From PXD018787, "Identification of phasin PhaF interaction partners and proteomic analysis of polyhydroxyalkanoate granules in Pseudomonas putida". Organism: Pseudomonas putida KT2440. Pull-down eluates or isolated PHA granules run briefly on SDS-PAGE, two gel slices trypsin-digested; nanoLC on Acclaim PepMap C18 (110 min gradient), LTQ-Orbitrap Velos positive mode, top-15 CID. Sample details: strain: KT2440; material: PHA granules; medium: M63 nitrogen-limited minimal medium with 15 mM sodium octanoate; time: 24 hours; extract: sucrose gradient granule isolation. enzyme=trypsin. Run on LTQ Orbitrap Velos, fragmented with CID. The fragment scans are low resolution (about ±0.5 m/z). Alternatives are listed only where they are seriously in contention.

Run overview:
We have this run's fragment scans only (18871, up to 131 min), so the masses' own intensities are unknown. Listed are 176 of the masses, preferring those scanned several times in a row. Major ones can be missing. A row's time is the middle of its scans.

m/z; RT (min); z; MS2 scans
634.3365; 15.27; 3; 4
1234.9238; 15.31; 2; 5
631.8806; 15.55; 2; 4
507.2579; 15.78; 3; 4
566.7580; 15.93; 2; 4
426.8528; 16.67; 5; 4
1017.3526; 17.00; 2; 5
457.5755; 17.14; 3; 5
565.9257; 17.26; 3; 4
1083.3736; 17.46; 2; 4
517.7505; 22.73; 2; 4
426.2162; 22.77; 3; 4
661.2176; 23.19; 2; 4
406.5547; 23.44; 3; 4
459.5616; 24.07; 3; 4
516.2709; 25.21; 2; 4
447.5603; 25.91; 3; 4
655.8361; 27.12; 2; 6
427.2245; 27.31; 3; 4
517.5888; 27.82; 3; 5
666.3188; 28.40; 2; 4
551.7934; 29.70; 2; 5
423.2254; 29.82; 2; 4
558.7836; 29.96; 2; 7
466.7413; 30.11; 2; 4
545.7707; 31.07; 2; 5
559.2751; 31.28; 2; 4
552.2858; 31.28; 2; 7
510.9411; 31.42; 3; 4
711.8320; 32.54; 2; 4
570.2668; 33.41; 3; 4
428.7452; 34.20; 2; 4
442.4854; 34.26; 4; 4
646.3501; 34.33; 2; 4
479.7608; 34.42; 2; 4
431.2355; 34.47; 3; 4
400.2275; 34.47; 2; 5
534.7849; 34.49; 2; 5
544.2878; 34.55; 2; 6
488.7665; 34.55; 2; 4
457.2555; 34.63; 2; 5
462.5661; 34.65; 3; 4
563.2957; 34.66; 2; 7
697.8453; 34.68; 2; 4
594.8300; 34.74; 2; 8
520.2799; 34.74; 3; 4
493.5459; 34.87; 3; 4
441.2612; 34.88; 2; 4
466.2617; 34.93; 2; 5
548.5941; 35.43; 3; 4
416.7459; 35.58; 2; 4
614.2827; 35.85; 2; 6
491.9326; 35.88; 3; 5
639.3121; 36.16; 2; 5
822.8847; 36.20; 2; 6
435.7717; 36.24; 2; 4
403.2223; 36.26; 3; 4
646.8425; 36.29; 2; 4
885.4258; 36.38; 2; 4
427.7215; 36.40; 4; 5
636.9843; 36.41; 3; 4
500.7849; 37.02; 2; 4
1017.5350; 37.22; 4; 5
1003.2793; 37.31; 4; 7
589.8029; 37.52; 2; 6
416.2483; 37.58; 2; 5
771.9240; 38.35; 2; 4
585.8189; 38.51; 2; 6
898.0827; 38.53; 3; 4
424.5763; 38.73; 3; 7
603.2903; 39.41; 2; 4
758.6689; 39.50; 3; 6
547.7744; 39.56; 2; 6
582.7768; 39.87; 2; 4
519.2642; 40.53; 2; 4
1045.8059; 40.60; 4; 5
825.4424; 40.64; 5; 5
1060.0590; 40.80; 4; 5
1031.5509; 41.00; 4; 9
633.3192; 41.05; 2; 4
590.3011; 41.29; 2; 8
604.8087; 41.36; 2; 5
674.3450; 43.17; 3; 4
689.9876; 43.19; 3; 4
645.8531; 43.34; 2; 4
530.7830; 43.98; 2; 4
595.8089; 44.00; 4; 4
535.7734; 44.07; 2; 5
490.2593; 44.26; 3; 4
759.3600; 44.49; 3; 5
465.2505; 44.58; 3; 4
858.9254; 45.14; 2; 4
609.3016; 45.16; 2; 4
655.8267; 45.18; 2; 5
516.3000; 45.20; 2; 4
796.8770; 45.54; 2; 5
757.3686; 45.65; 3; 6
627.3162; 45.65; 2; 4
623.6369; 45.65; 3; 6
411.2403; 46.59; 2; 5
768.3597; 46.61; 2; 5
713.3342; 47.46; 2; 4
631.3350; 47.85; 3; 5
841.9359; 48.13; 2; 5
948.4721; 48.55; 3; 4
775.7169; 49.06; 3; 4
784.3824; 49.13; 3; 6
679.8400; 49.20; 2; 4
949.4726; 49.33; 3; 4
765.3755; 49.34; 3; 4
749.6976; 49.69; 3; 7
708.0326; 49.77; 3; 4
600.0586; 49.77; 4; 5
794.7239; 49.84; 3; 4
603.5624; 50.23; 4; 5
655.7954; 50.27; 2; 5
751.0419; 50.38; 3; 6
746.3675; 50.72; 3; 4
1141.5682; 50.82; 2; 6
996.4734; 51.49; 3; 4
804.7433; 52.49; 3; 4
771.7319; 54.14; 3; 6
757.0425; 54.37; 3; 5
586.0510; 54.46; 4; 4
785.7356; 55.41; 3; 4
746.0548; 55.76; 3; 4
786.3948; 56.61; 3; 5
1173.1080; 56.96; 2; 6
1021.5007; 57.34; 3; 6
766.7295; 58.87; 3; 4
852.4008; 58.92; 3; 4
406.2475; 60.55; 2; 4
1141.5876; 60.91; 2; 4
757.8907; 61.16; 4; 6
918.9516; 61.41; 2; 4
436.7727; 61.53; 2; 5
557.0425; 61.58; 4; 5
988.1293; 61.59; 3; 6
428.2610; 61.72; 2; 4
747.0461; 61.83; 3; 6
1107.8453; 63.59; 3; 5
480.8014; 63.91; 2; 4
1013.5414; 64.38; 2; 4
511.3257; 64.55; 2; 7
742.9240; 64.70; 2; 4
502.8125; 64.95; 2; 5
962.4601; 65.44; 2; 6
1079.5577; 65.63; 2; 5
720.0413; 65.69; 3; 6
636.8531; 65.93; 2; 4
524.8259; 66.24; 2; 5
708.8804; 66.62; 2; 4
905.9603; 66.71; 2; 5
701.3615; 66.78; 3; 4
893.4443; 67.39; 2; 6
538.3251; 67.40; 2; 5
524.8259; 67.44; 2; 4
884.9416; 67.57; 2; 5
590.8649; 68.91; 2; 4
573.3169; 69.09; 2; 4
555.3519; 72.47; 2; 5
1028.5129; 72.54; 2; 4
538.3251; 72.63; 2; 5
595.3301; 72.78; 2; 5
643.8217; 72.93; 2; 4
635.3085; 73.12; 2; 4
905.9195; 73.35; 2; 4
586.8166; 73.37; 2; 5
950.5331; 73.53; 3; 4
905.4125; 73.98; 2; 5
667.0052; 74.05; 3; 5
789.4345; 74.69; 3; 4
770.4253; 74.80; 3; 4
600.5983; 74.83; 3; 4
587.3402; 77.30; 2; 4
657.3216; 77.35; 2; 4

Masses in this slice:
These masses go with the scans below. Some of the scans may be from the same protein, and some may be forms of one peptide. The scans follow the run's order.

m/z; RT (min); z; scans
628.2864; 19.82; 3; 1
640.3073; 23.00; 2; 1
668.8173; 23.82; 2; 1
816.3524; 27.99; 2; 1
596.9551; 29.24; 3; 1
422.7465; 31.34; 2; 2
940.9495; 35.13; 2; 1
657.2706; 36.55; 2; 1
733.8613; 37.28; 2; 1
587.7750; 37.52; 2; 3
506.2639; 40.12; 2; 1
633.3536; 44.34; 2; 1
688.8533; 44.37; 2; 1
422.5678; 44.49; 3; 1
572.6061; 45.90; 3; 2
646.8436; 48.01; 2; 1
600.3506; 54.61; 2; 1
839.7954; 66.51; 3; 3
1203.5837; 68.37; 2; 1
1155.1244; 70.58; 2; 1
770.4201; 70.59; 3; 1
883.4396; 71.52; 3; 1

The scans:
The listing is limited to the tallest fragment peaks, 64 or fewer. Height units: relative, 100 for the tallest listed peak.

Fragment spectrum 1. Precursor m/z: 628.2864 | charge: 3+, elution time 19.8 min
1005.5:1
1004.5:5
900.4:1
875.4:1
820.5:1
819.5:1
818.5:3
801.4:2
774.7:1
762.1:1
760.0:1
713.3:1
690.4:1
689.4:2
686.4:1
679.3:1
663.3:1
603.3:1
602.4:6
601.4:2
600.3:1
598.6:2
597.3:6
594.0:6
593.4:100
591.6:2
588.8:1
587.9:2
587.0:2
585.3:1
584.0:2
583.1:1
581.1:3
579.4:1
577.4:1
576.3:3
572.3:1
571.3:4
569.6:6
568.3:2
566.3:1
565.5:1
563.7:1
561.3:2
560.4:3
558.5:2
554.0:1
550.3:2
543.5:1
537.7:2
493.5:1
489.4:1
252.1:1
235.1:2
Plausible peptides: none found

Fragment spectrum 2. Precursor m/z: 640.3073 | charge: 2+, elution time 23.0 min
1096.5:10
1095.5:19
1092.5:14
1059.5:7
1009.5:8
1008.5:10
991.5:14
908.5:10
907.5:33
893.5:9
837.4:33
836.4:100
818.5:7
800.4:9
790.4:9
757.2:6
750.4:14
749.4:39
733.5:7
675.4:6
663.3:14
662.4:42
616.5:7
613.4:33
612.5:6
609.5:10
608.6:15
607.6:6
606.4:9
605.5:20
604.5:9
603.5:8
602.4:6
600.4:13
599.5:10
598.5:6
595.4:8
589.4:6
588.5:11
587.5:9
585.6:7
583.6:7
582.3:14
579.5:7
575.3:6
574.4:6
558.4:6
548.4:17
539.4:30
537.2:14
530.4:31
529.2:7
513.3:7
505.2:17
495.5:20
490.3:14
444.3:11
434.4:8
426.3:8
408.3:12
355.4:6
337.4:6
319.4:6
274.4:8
Plausible peptides: {"LASTASSGDSEVR": "99%"}
Protein: Lipoprotein (PP_1238, Q88NH1)
Peak identities:
- y2, 274.4
- y4, 490.3
- y5, 605.5
- y6, 662.4
- y7, 749.4
- y8, 836.4
- y9, 907.5
- y10, 1008.5
- y11, 1095.5
- y11++, 548.4
- b5, 444.3
- b8, 675.4
- b9, 790.4
- y8-H2O, 818.5
- y10-NH3, 991.5
- y11-H2O++, 539.4
- b5-H2O, 426.3
- b6-H2O, 513.3
- b7-H2O, 600.4
- y5 isotope, 606.4
- y6 isotope, 663.3
- y7 isotope, 750.4
- y8 isotope, 837.4
- y9 isotope, 908.5
- y11 isotope, 1096.5

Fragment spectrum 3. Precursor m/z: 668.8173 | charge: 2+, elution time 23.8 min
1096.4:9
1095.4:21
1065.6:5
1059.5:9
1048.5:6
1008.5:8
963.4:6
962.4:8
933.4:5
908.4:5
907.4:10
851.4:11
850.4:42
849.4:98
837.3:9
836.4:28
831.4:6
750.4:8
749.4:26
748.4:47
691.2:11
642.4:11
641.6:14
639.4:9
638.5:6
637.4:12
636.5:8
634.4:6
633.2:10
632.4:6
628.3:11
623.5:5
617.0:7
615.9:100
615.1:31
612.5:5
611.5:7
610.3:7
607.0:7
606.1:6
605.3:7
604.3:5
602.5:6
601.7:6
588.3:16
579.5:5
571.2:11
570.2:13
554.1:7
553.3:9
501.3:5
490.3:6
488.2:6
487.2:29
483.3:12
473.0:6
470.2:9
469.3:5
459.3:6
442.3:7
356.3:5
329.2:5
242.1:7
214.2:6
Compared with scan 2, the neutral mass is about 57.02 Da heavier. The peaks in common include scan 2's y4, y5, y8, y9, y10 and y11. Moved by the same mass: that scan's b5 to 501.3.
Plausible peptides: {"[Carbamidomethyl]-LASTASSGDSEVR": "65%"}
Protein: Lipoprotein (PP_1238, Q88NH1), if the peptide is right
Peak identities:
- y4, 490.3
- y5, 605.3
- y8, 836.4
- y9, 907.4
- y10, 1008.5
- y11, 1095.4
- b2, 242.1
- b3, 329.2
- b5, 501.3
- b6, 588.3
- b5-H2O, 483.3
- b6-H2O, 570.2
- a2, 214.2
- y8 isotope, 837.3
- y9 isotope, 908.4
- y11 isotope, 1096.4

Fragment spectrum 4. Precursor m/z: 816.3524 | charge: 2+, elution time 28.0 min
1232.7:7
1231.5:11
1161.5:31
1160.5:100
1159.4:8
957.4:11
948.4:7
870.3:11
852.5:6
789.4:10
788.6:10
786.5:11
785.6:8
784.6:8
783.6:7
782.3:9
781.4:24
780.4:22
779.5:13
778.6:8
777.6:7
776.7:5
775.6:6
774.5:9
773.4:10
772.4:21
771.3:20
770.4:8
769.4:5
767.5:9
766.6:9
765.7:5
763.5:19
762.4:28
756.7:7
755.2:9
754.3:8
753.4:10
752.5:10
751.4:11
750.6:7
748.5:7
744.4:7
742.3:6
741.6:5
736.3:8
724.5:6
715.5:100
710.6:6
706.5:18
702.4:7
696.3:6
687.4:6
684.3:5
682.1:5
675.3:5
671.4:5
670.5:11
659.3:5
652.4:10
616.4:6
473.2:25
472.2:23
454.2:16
Plausible peptides: {"SDPTAPDSVSSDPDNK": "99%"}
Protein: Uncharacterized protein (PP_5643, A0A140FWJ5)
Peak identities:
- y4, 473.2
- y6, 675.3
- y7, 762.4
- y9, 948.4
- y11, 1160.5
- y12, 1231.5
- y12++, 616.4
- y14++, 715.5
- b5, 472.2
- b7, 684.3
- b8, 771.3
- b9, 870.3
- b10, 957.4
- b12, 1159.4
- y7-H2O, 744.4
- b5-H2O, 454.2
- b9-H2O, 852.5
- y11 isotope, 1161.5
- y12 isotope, 1232.7

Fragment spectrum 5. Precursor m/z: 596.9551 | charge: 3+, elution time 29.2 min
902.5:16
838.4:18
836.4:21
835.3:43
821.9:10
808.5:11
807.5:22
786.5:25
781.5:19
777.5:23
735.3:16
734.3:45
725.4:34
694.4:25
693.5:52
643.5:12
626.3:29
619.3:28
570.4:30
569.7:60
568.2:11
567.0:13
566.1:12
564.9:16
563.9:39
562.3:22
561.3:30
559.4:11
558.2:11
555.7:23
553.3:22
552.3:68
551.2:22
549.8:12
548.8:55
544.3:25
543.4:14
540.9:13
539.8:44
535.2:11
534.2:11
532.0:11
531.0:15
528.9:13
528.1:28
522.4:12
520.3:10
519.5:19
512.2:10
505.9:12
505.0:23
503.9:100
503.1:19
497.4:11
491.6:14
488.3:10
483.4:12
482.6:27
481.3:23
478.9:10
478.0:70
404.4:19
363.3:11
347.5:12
Plausible peptides: {"ARPVGVLNM[Oxidation]TDDGGGDAK": "99%"}
Protein: Inorganic pyrophosphatase (ppa, Q88QF6)
Peak identities:
- y7, 619.3
- y8, 734.3
- y9, 835.3
- y11++, 548.8
- y16++, 781.5
- b5, 481.3
- b7, 693.5
- b8, 807.5
- b8++, 404.4
- b9++, 478.0
- b12++, 643.5
- b16++, 786.5
- b17++, 821.9
- b7 isotope, 694.4
- y8 isotope, 735.3
- b8 isotope, 808.5
- y9 isotope, 836.4

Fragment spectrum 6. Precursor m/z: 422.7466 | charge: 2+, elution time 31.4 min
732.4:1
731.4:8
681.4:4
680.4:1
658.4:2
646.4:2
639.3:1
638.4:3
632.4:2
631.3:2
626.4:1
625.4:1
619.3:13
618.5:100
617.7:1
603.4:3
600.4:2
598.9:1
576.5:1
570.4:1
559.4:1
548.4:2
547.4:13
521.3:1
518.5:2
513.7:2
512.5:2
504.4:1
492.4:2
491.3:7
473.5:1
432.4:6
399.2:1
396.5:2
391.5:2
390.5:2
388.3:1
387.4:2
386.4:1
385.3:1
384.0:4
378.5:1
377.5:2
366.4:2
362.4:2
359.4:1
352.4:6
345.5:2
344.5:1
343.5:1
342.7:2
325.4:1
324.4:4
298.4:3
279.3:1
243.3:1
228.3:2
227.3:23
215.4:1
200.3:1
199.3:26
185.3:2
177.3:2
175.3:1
Plausible peptides: {"ILADSGIR": "90%"}
Protein: L-lactate dehydrogenase (lldD, Q88DT3)
Peak identities:
- y3, 345.5
- y4, 432.4
- y5, 547.4
- y6, 618.5
- y7, 731.4
- b2, 227.3
- b3, 298.4
- y6-H2O, 600.4
- a2, 199.3
- y5 isotope, 548.4
- y7 isotope, 732.4

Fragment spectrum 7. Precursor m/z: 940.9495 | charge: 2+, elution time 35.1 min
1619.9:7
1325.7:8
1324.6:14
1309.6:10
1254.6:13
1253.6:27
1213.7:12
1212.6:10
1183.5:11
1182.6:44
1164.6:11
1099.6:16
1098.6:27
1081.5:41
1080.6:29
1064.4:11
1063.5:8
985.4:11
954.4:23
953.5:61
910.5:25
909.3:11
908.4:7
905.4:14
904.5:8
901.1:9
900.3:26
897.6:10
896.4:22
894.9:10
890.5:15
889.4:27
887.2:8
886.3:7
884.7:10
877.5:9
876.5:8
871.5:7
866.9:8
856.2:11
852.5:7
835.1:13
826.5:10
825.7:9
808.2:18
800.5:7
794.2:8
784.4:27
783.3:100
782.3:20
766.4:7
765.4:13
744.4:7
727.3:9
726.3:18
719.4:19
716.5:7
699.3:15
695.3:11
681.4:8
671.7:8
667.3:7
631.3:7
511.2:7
Plausible peptides: {"LVTGGEAATQGIGTM[Oxidation]TDSR": "99%"}
Protein: ABC transporter, periplasmic binding component-related protein (PP_3213, Q88HY9)
Peak identities:
- y6, 726.3
- y7, 783.3
- y8, 896.4
- y9, 953.5
- y10, 1081.5
- y11, 1182.6
- y12, 1253.6
- y13, 1324.6
- y17++, 835.1
- y18++, 884.7
- b8, 699.3
- b9, 800.5
- b11, 985.4
- b12, 1098.6
- b17, 1619.9
- y7-H2O, 765.4
- y10-H2O, 1063.5
- y10-NH3, 1064.4
- b8-H2O, 681.4
- b10-H2O, 910.5
- b12-H2O, 1080.6
- y6 isotope, 727.3
- y7-H2O isotope, 766.4
- y7 isotope, 784.4
- y8 isotope, 897.6
- y9 isotope, 954.4
- b12 isotope, 1099.6
- y11 isotope, 1183.5
- y12 isotope, 1254.6
- y13 isotope, 1325.7

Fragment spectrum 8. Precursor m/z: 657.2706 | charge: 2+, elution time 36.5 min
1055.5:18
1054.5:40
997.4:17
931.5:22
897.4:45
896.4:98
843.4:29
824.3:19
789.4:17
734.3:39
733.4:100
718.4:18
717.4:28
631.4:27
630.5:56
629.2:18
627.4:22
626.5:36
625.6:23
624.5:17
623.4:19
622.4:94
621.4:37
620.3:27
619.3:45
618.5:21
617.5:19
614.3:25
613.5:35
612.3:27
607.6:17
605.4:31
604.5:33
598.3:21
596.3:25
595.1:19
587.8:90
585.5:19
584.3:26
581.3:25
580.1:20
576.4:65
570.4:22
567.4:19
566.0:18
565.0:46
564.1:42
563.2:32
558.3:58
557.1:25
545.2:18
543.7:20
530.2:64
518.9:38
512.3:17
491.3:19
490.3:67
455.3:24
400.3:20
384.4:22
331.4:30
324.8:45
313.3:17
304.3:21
Plausible peptides: {"SGDGTYNEWER": "99%"}
Protein: Outer-membrane porin E (oprE, Q88R99)
Peak identities:
- y3, 490.3
- y4, 619.3
- y5, 733.4
- y6, 896.4
- y7, 997.4
- y8, 1054.5
- b6, 581.3
- b8, 824.3
- b6-H2O, 563.2
- y3 isotope, 491.3
- y5 isotope, 734.3
- y6 isotope, 897.4
- y8 isotope, 1055.5

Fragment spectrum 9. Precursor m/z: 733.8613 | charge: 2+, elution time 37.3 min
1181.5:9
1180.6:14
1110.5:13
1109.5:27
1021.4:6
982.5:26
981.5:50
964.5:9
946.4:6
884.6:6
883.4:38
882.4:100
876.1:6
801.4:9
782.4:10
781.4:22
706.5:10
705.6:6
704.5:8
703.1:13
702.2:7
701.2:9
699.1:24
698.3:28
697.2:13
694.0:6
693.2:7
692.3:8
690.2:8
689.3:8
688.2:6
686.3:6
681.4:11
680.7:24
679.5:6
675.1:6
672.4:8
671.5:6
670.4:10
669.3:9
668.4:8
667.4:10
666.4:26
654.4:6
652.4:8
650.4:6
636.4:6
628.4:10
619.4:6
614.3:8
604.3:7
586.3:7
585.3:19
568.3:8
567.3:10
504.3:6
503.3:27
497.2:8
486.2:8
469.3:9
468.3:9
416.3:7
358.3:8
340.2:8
Plausible peptides: {"TGGAAQVTDYSLQR": "99%"}
Protein: Lipoprotein (PP_1238, Q88NH1)
Peak identities:
- y3, 416.3
- y4, 503.3
- y5, 666.4
- y6, 781.4
- y7, 882.4
- y8, 981.5
- y9, 1109.5
- y10, 1180.6
- b5, 358.3
- b6, 486.2
- b7, 585.3
- b8, 686.3
- b9, 801.4
- b10, 964.5
- b5-H2O, 340.2
- b7-H2O, 567.3
- b8-NH3, 669.3
- b10-H2O, 946.4
- y4 isotope, 504.3
- b7 isotope, 586.3
- y5 isotope, 667.4
- y6 isotope, 782.4
- y7 isotope, 883.4
- y8 isotope, 982.5
- y9 isotope, 1110.5
- y10 isotope, 1181.5

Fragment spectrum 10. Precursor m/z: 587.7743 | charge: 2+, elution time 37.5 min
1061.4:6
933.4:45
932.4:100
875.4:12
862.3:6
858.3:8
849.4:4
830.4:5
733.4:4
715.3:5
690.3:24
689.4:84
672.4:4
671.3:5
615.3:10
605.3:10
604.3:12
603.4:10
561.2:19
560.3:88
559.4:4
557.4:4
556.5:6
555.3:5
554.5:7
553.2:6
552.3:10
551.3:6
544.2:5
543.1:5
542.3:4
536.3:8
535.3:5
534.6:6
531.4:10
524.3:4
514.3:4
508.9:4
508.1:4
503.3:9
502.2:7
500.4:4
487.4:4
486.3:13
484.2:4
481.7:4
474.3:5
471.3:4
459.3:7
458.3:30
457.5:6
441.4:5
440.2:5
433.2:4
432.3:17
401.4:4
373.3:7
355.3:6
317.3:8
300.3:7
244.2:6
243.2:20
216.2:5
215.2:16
Plausible peptides: {"IEGWEGADAAR": "99%"}
Protein: Inorganic pyrophosphatase (ppa, Q88QF6)
Peak identities:
- y3, 317.3
- y4, 432.3
- y5, 503.3
- y6, 560.3
- y7, 689.4
- y8, 875.4
- y9, 932.4
- y10, 1061.4
- y10++, 531.4
- b2, 243.2
- b4, 486.3
- b5, 615.3
- y6-H2O, 542.3
- y7-H2O, 671.3
- a2, 215.2
- a4, 458.3
- a7, 715.3
- y4 isotope, 433.2
- b4 isotope, 487.4
- y6 isotope, 561.2
- y7 isotope, 690.3
- y9 isotope, 933.4

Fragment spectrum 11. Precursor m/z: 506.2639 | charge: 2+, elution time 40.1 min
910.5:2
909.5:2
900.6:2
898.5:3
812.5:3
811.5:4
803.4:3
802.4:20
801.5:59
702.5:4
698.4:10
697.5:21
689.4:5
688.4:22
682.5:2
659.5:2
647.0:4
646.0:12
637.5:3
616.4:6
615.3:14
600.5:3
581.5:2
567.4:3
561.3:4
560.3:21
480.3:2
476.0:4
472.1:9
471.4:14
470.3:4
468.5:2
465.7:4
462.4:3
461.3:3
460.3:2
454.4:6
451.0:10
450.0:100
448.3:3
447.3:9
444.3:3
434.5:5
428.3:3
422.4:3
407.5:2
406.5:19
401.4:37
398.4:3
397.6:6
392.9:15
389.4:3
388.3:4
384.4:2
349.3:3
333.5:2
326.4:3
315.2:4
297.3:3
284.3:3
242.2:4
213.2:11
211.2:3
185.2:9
Plausible peptides: {"LPWGNPAEK": "55%"}
Protein: Lipopolysaccharide heptosyltransferase 1 (waaC, Q88QZ2), if the peptide is right
Peak identities:
- y4, 444.3
- y6, 615.3
- y7, 801.5
- y7++, 401.4
- y8, 898.5
- y8++, 450.0
- b2, 211.2
- b4, 454.4
- y6 isotope, 616.4
- y7 isotope, 802.4

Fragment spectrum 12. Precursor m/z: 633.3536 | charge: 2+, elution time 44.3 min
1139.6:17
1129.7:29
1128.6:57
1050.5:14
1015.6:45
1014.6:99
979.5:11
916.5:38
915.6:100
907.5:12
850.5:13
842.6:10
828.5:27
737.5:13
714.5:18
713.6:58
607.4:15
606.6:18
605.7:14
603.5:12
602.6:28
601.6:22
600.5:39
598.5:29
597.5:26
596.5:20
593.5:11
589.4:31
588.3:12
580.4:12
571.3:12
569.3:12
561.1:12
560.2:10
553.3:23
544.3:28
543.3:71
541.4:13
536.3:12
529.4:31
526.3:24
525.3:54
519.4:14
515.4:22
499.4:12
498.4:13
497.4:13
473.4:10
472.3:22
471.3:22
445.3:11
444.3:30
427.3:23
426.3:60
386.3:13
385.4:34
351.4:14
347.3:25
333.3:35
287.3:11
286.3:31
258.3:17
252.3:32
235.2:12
Plausible peptides: {"HNVSDLAGIALR": "90%"}
Protein: L-lactate dehydrogenase (lldD, Q88DT3)
Peak identities:
- y4, 472.3
- y5, 529.4
- y6, 600.5
- y7, 713.6
- y8, 828.5
- y9, 915.6
- y10, 1014.6
- y11, 1128.6
- b2, 252.3
- b5, 553.3
- b7, 737.5
- b9, 907.5
- b2-NH3, 235.2
- b5-NH3, 536.3
- a5, 525.3
- y7 isotope, 714.5
- y9 isotope, 916.5
- y10 isotope, 1015.6
- y11 isotope, 1129.7

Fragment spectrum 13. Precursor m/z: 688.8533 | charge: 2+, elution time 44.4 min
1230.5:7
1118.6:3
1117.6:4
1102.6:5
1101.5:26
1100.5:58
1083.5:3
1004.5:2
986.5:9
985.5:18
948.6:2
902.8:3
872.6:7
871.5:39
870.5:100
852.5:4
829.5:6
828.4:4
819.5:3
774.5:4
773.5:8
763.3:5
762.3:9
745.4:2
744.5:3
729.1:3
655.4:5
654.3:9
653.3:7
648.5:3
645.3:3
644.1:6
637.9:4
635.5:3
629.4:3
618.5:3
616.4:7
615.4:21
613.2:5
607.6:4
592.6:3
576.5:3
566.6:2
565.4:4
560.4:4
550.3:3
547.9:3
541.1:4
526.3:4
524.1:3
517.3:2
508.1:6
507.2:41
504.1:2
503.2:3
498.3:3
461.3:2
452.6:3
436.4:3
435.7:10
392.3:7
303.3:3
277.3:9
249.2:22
Plausible peptides: {"YLDDPSAGNALIK": "99%"}
Protein: ABC transporter, periplasmic binding component-related protein (PP_3213, Q88HY9)
Peak identities:
- y6, 615.4
- y8, 773.5
- y9, 870.5
- y9++, 435.7
- y10, 985.5
- y11, 1100.5
- b2, 277.3
- b3, 392.3
- b4, 507.2
- b7, 762.3
- b8, 819.5
- b10, 1004.5
- b11, 1117.6
- b12, 1230.5
- y9-H2O, 852.5
- y11-NH3, 1083.5
- a2, 249.2
- b4 isotope, 508.1
- y6 isotope, 616.4
- b7 isotope, 763.3
- y8 isotope, 774.5
- y9 isotope, 871.5
- y10 isotope, 986.5
- y11 isotope, 1101.5
- b11 isotope, 1118.6

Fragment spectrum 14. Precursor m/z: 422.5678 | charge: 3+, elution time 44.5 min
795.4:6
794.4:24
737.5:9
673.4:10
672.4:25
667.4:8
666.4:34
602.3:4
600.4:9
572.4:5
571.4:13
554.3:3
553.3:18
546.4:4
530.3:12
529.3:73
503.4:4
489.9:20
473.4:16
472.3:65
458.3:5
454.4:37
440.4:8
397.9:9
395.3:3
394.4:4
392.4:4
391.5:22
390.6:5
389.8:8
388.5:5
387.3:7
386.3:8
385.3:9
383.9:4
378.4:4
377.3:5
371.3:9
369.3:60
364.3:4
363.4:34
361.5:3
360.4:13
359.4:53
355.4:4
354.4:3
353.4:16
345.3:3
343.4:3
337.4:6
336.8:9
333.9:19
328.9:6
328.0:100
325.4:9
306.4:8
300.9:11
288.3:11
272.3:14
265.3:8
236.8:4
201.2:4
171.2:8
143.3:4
Same neutral mass as scan 12, at another charge and at about the same time. Shared peaks include that scan's b5, b7, y4, y5 and y6.
Plausible peptides: {"HNVSDLAGIALR": "99%"}
Protein: L-lactate dehydrogenase (lldD, Q88DT3)
Peak identities:
- y2, 288.3
- y3, 359.4
- y4, 472.3
- y4++, 236.8
- y5, 529.3
- y6, 600.4
- y6++, 300.9
- y9++, 458.3
- b5, 553.3
- b6, 666.4
- b6++, 333.9
- b7, 737.5
- b7++, 369.3
- b8, 794.4
- b8++, 397.9
- b9++, 454.4
- b10++, 489.9
- b11++, 546.4
- y3 isotope, 360.4
- y4 isotope, 473.4
- y5 isotope, 530.3
- b5 isotope, 554.3
- b6 isotope, 667.4
- b8 isotope, 795.4

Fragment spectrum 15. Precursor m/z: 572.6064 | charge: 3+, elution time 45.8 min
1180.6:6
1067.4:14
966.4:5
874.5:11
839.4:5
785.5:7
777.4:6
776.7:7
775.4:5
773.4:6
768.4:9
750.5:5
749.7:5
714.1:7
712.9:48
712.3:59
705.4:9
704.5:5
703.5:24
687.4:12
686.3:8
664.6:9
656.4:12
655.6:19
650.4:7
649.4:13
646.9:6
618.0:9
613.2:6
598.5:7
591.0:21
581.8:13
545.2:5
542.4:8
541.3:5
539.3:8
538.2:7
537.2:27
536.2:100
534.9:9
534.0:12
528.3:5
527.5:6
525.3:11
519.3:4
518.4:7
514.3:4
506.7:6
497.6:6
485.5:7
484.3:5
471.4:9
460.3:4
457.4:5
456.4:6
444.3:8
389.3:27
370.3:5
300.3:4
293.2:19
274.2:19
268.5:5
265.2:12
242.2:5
Plausible peptides: {"YEIDKDSDTLFVDR": "99%"}
Protein: Inorganic pyrophosphatase (ppa, Q88QF6)
Peak identities:
- y3, 389.3
- y4, 536.2
- y6, 750.5
- y10++, 598.5
- y12++, 712.3
- b2, 293.2
- b8, 966.4
- b10, 1180.6
- b10++, 591.0
- b11++, 664.6
- y12-H2O++, 703.5
- b10-H2O++, 581.8
- a2, 265.2
- b9-H2O++ or y9-H2O++, 525.3
- b9++ or y9++, 534.0
- y5 or b5, 649.4
- b9 or y9, 1067.4
- y4 isotope, 537.2

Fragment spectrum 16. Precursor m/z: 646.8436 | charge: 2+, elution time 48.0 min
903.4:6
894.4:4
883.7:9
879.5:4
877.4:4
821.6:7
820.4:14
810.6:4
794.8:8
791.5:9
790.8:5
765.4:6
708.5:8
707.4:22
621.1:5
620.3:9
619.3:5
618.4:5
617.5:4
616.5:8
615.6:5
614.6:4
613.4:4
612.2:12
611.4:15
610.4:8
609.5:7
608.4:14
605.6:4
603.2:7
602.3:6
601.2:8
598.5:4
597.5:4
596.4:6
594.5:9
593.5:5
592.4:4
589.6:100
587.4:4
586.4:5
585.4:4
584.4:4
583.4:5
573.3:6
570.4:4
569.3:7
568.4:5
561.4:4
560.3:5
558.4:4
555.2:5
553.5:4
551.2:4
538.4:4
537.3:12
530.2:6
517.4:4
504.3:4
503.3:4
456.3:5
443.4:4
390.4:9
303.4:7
Plausible peptides: {"GTANEIVAFSVGK": "99%"}
Protein: L-alpha-hydroxyglutaric acid gamma-lactonase (ppgL, Q88LB4)
Peak identities:
- y3, 303.4
- y4, 390.4
- y5, 537.3
- y6, 608.4
- y7, 707.4
- y8, 820.4
- b6, 586.4
- b9, 903.4
- b5-NH3, 456.3
- b6-NH3, 569.3
- y5 isotope, 538.4
- y6 isotope, 609.5
- y7 isotope, 708.5
- y8 isotope, 821.6

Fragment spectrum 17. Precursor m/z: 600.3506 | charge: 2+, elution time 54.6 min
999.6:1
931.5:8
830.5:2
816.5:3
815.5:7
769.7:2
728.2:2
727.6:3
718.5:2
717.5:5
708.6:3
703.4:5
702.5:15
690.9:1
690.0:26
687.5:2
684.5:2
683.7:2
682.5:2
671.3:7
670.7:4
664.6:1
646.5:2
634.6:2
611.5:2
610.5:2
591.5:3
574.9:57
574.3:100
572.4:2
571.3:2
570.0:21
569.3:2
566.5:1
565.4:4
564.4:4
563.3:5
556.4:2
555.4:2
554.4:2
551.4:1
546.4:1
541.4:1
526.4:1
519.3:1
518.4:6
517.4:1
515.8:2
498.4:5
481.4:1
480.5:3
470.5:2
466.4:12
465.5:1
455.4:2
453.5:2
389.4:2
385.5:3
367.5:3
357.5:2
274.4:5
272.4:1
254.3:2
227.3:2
Plausible peptides: {"LSALLLAEDVR": "90%"}
Protein: Lipopolysaccharide heptosyltransferase 1 (waaC, Q88QZ2)
Peak identities:
- y2, 274.4
- y4, 518.4
- y6, 702.5
- y7, 815.5
- b4, 385.5
- b5, 498.4
- b7, 682.5
- b4-H2O, 367.5
- b5-H2O, 480.5
- a5, 470.5
- precursor-H2O++, 591.5
- b5-H2O isotope, 481.4
- y4 isotope, 519.3
- y6 isotope, 703.4
- y7 isotope, 816.5

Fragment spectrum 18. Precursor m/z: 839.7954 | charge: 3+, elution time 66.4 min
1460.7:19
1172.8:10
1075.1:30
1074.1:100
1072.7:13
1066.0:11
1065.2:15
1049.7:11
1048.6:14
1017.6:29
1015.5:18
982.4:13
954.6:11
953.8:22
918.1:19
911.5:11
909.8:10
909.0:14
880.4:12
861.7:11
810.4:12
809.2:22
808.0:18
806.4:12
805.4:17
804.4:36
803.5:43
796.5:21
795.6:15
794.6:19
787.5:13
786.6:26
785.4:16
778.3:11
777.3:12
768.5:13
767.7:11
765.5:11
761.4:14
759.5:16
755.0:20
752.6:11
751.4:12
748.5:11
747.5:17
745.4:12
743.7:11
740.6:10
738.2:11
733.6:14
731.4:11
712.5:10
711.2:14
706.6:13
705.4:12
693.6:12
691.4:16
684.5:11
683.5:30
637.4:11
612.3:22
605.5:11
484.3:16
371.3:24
Plausible peptides: {"FGGSVATHPLVVEQLADLAQIPVR": "90%"}
Protein: GNAT family N-acetyltransferase (PP_4942, Q88D85)
Peak identities:
- y3, 371.3
- y4, 484.3
- y5, 612.3
- y6, 683.5
- y7, 796.5
- y8, 911.5
- b15++, 768.5
- b16++, 803.5
- b17++, 861.7
- b18++, 918.1
- b19++, 953.8
- b20++, 1017.6
- b21++, 1074.1
- b11-H2O, 1048.6
- b15-H2O++, 759.5
- b21-H2O++, 1065.2
- y6 isotope, 684.5
- b11-H2O isotope, 1049.7

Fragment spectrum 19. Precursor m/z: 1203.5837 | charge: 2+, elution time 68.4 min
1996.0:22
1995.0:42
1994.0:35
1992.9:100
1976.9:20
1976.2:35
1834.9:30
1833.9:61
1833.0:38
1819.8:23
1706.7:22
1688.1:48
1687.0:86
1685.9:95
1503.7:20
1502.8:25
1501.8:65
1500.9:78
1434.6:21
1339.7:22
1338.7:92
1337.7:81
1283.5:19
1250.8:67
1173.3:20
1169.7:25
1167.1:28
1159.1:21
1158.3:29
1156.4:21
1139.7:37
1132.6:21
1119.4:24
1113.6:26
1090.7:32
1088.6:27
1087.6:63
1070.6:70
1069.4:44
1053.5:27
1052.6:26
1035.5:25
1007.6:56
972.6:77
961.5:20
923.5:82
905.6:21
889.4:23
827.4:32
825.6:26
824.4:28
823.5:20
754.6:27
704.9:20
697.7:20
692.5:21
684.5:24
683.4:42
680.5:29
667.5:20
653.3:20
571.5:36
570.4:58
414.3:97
Plausible peptides: {"AGENTTFGQYSYDFAALGVPGLK": "99%"}
Protein: Outer-membrane porin E (oprE, Q88R99)
Peak identities:
- y4, 414.3
- y6, 570.4
- y7, 683.4
- y8, 754.6
- y10, 972.6
- y11, 1087.6
- y12, 1250.8
- y13, 1337.7
- y14, 1500.9
- y16, 1685.9
- y17, 1833.0
- y21++, 1139.7
- b10, 1069.4
- b11, 1156.4
- b13, 1434.6
- b19, 1992.9
- b9-NH3, 889.4
- b16-NH3, 1706.7
- b17-NH3, 1819.8
- y7 isotope, 684.5
- y11 isotope, 1088.6
- y14 isotope, 1501.8
- y16 isotope, 1687.0
- b19 isotope, 1994.0

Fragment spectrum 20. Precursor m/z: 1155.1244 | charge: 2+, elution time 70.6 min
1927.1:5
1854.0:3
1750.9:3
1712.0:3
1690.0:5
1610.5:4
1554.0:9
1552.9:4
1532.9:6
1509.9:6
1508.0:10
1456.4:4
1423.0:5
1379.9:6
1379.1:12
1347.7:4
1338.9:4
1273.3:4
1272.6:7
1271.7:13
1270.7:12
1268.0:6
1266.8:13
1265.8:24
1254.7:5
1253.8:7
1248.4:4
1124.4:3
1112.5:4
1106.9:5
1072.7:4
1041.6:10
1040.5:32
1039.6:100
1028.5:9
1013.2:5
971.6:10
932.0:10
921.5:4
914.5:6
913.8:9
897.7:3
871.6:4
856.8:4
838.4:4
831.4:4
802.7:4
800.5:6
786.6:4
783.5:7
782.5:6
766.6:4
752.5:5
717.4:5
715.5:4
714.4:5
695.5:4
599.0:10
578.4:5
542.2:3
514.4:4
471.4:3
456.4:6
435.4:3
Plausible peptides: {"ALFDLGNAEIILPAASDAAAPLR": "90%"}
Protein: GNAT family N-acetyltransferase (PP_4942, Q88D85)
Peak identities:
- y4, 456.4
- y8, 800.5
- y9, 871.6
- y11, 1039.6
- y13, 1265.8
- y15, 1508.0
- y19++, 932.0
- b12, 1270.7
- b15, 1509.9
- b17, 1712.0
- b19, 1854.0
- y7-H2O, 695.5
- y8-H2O, 782.5
- y8-NH3, 783.5
- b5-H2O, 542.2
- b7-NH3, 714.4
- b9-NH3, 914.5
- b12-NH3, 1253.8
- y11 isotope, 1040.5
- b12-NH3 isotope, 1254.7
- y13 isotope, 1266.8

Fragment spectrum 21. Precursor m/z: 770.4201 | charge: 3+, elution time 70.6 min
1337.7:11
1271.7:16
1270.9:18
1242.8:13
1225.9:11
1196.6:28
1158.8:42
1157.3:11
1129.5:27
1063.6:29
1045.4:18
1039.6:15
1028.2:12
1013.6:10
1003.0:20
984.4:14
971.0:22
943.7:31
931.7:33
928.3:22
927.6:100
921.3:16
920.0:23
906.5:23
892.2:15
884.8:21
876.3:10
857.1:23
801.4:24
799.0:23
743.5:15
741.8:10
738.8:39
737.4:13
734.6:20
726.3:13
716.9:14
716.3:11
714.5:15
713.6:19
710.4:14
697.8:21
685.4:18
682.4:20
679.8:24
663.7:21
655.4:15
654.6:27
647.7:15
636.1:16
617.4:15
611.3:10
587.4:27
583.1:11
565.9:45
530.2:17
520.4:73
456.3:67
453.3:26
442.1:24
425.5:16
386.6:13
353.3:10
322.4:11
The same neutral mass as scan 20, at another charge and at about the same time. Shared peaks include that scan's b12, y4 and y11.
Plausible peptides: {"ALFDLGNAEIILPAASDAAAPLR": "90%"}
Protein: GNAT family N-acetyltransferase (PP_4942, Q88D85)
Peak identities:
- y4, 456.3
- y7, 713.6
- y11, 1039.6
- y11++, 520.4
- b6, 617.4
- b12, 1270.9
- b12++, 636.1
- b16++, 799.0
- b18++, 892.2
- b19++, 927.6
- b9 or y19++, 931.7
- b12 isotope, 1271.7

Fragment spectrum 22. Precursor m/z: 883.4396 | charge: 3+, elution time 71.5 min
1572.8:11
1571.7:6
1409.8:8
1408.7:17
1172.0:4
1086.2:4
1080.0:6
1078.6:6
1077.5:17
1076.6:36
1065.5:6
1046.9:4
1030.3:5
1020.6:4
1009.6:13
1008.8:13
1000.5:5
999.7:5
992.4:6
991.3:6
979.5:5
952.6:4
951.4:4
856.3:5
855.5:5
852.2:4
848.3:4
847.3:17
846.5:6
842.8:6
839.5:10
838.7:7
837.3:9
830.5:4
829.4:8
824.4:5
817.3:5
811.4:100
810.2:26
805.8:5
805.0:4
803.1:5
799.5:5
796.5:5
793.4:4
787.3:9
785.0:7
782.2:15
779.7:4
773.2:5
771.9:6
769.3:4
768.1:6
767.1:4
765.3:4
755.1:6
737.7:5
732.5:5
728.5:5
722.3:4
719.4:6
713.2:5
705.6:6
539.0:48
Plausible peptides: {"AGVTPNFFLFADAGYPPYGSTVVTR selected as M+1": "45%", "AGVTPN[Deamidated]FFLFADAGYPPYGSTVVTR": "15%"}
Either deamidation, or the instrument picked a heavier isotope.
Protein: ABC transporter, periplasmic binding component-related protein (PP_3213, Q88HY9), if the peptide is right
Peak identities for the first candidate:
- y7, 719.4
- y9, 979.5
- y10, 1076.6
- y10++, 539.0
- b14, 1408.7
- b15, 1571.7
- b14 isotope, 1409.8

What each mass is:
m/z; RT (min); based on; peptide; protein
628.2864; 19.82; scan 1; unassigned; -
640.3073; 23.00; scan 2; LASTASSGDSEVR; Lipoprotein (Q88NH1)
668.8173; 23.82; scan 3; [Carbamidomethyl]-LASTASSGDSEVR (uncertain); Lipoprotein (Q88NH1), if the peptide is right
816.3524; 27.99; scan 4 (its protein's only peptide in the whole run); SDPTAPDSVSSDPDNK; Uncharacterized protein (A0A140FWJ5) (rests on one peptide)
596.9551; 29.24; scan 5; ARPVGVLNM[Oxidation]TDDGGGDAK; ppa
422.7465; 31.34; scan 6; ILADSGIR; lldD
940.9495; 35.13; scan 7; LVTGGEAATQGIGTM[Oxidation]TDSR; ABC transporter, periplasmic binding component-related protein (Q88HY9)
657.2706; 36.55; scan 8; SGDGTYNEWER; oprE
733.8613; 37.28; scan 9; TGGAAQVTDYSLQR; Lipoprotein (Q88NH1)
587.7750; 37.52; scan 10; IEGWEGADAAR; ppa
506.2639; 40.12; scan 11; LPWGNPAEK (uncertain); waaC, if the peptide is right
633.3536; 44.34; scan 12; HNVSDLAGIALR; lldD
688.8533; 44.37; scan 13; YLDDPSAGNALIK; ABC transporter, periplasmic binding component-related protein (Q88HY9)
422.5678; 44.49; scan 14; HNVSDLAGIALR; lldD
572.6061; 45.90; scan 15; YEIDKDSDTLFVDR; ppa
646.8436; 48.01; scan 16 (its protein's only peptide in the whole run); GTANEIVAFSVGK; ppgL (rests on one peptide)
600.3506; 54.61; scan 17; LSALLLAEDVR; waaC
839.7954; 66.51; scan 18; FGGSVATHPLVVEQLADLAQIPVR; GNAT family N-acetyltransferase (Q88D85)
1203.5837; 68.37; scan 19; AGENTTFGQYSYDFAALGVPGLK; oprE
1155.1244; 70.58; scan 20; ALFDLGNAEIILPAASDAAAPLR; GNAT family N-acetyltransferase (Q88D85)
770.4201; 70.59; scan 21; ALFDLGNAEIILPAASDAAAPLR; GNAT family N-acetyltransferase (Q88D85)
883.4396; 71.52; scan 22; AGVTPNFFLFADAGYPPYGSTVVTR selected as M+1 (only a guess); ABC transporter, periplasmic binding component-related protein (Q88HY9), if the peptide is right

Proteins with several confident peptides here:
- Scans 2 and 9: 2 peptides of Lipoprotein (PP_1238, Q88NH1). These scans cover residues 86-99 and 158-170 of its 373 residues. Scan 3 may belong here too.
- Scans 5, 10 and 15: 3 peptides of Inorganic pyrophosphatase (ppa, Q88QF6). These scans cover residues 31-44, 88-105 and 153-163 of its 175 residues.
- Scans 6, 12 and 14: 2 peptides of L-lactate dehydrogenase (lldD, Q88DT3). These scans cover residues 37-48 and 303-310 of its 381 residues.
- Scans 7 and 13: 2 peptides of ABC transporter, periplasmic binding component-related protein (PP_3213, Q88HY9). These scans cover residues 245-257 and 280-298 of its 342 residues. Scan 22 may belong here too.
- Scans 8 and 19: 2 peptides of Outer-membrane porin E (oprE, Q88R99). These scans cover residues 348-370 and 385-395 of its 444 residues.
- Scans 18, 20 and 21: 2 peptides of GNAT family N-acetyltransferase (PP_4942, Q88D85). These scans cover residues 28-51 and 86-108 of its 298 residues.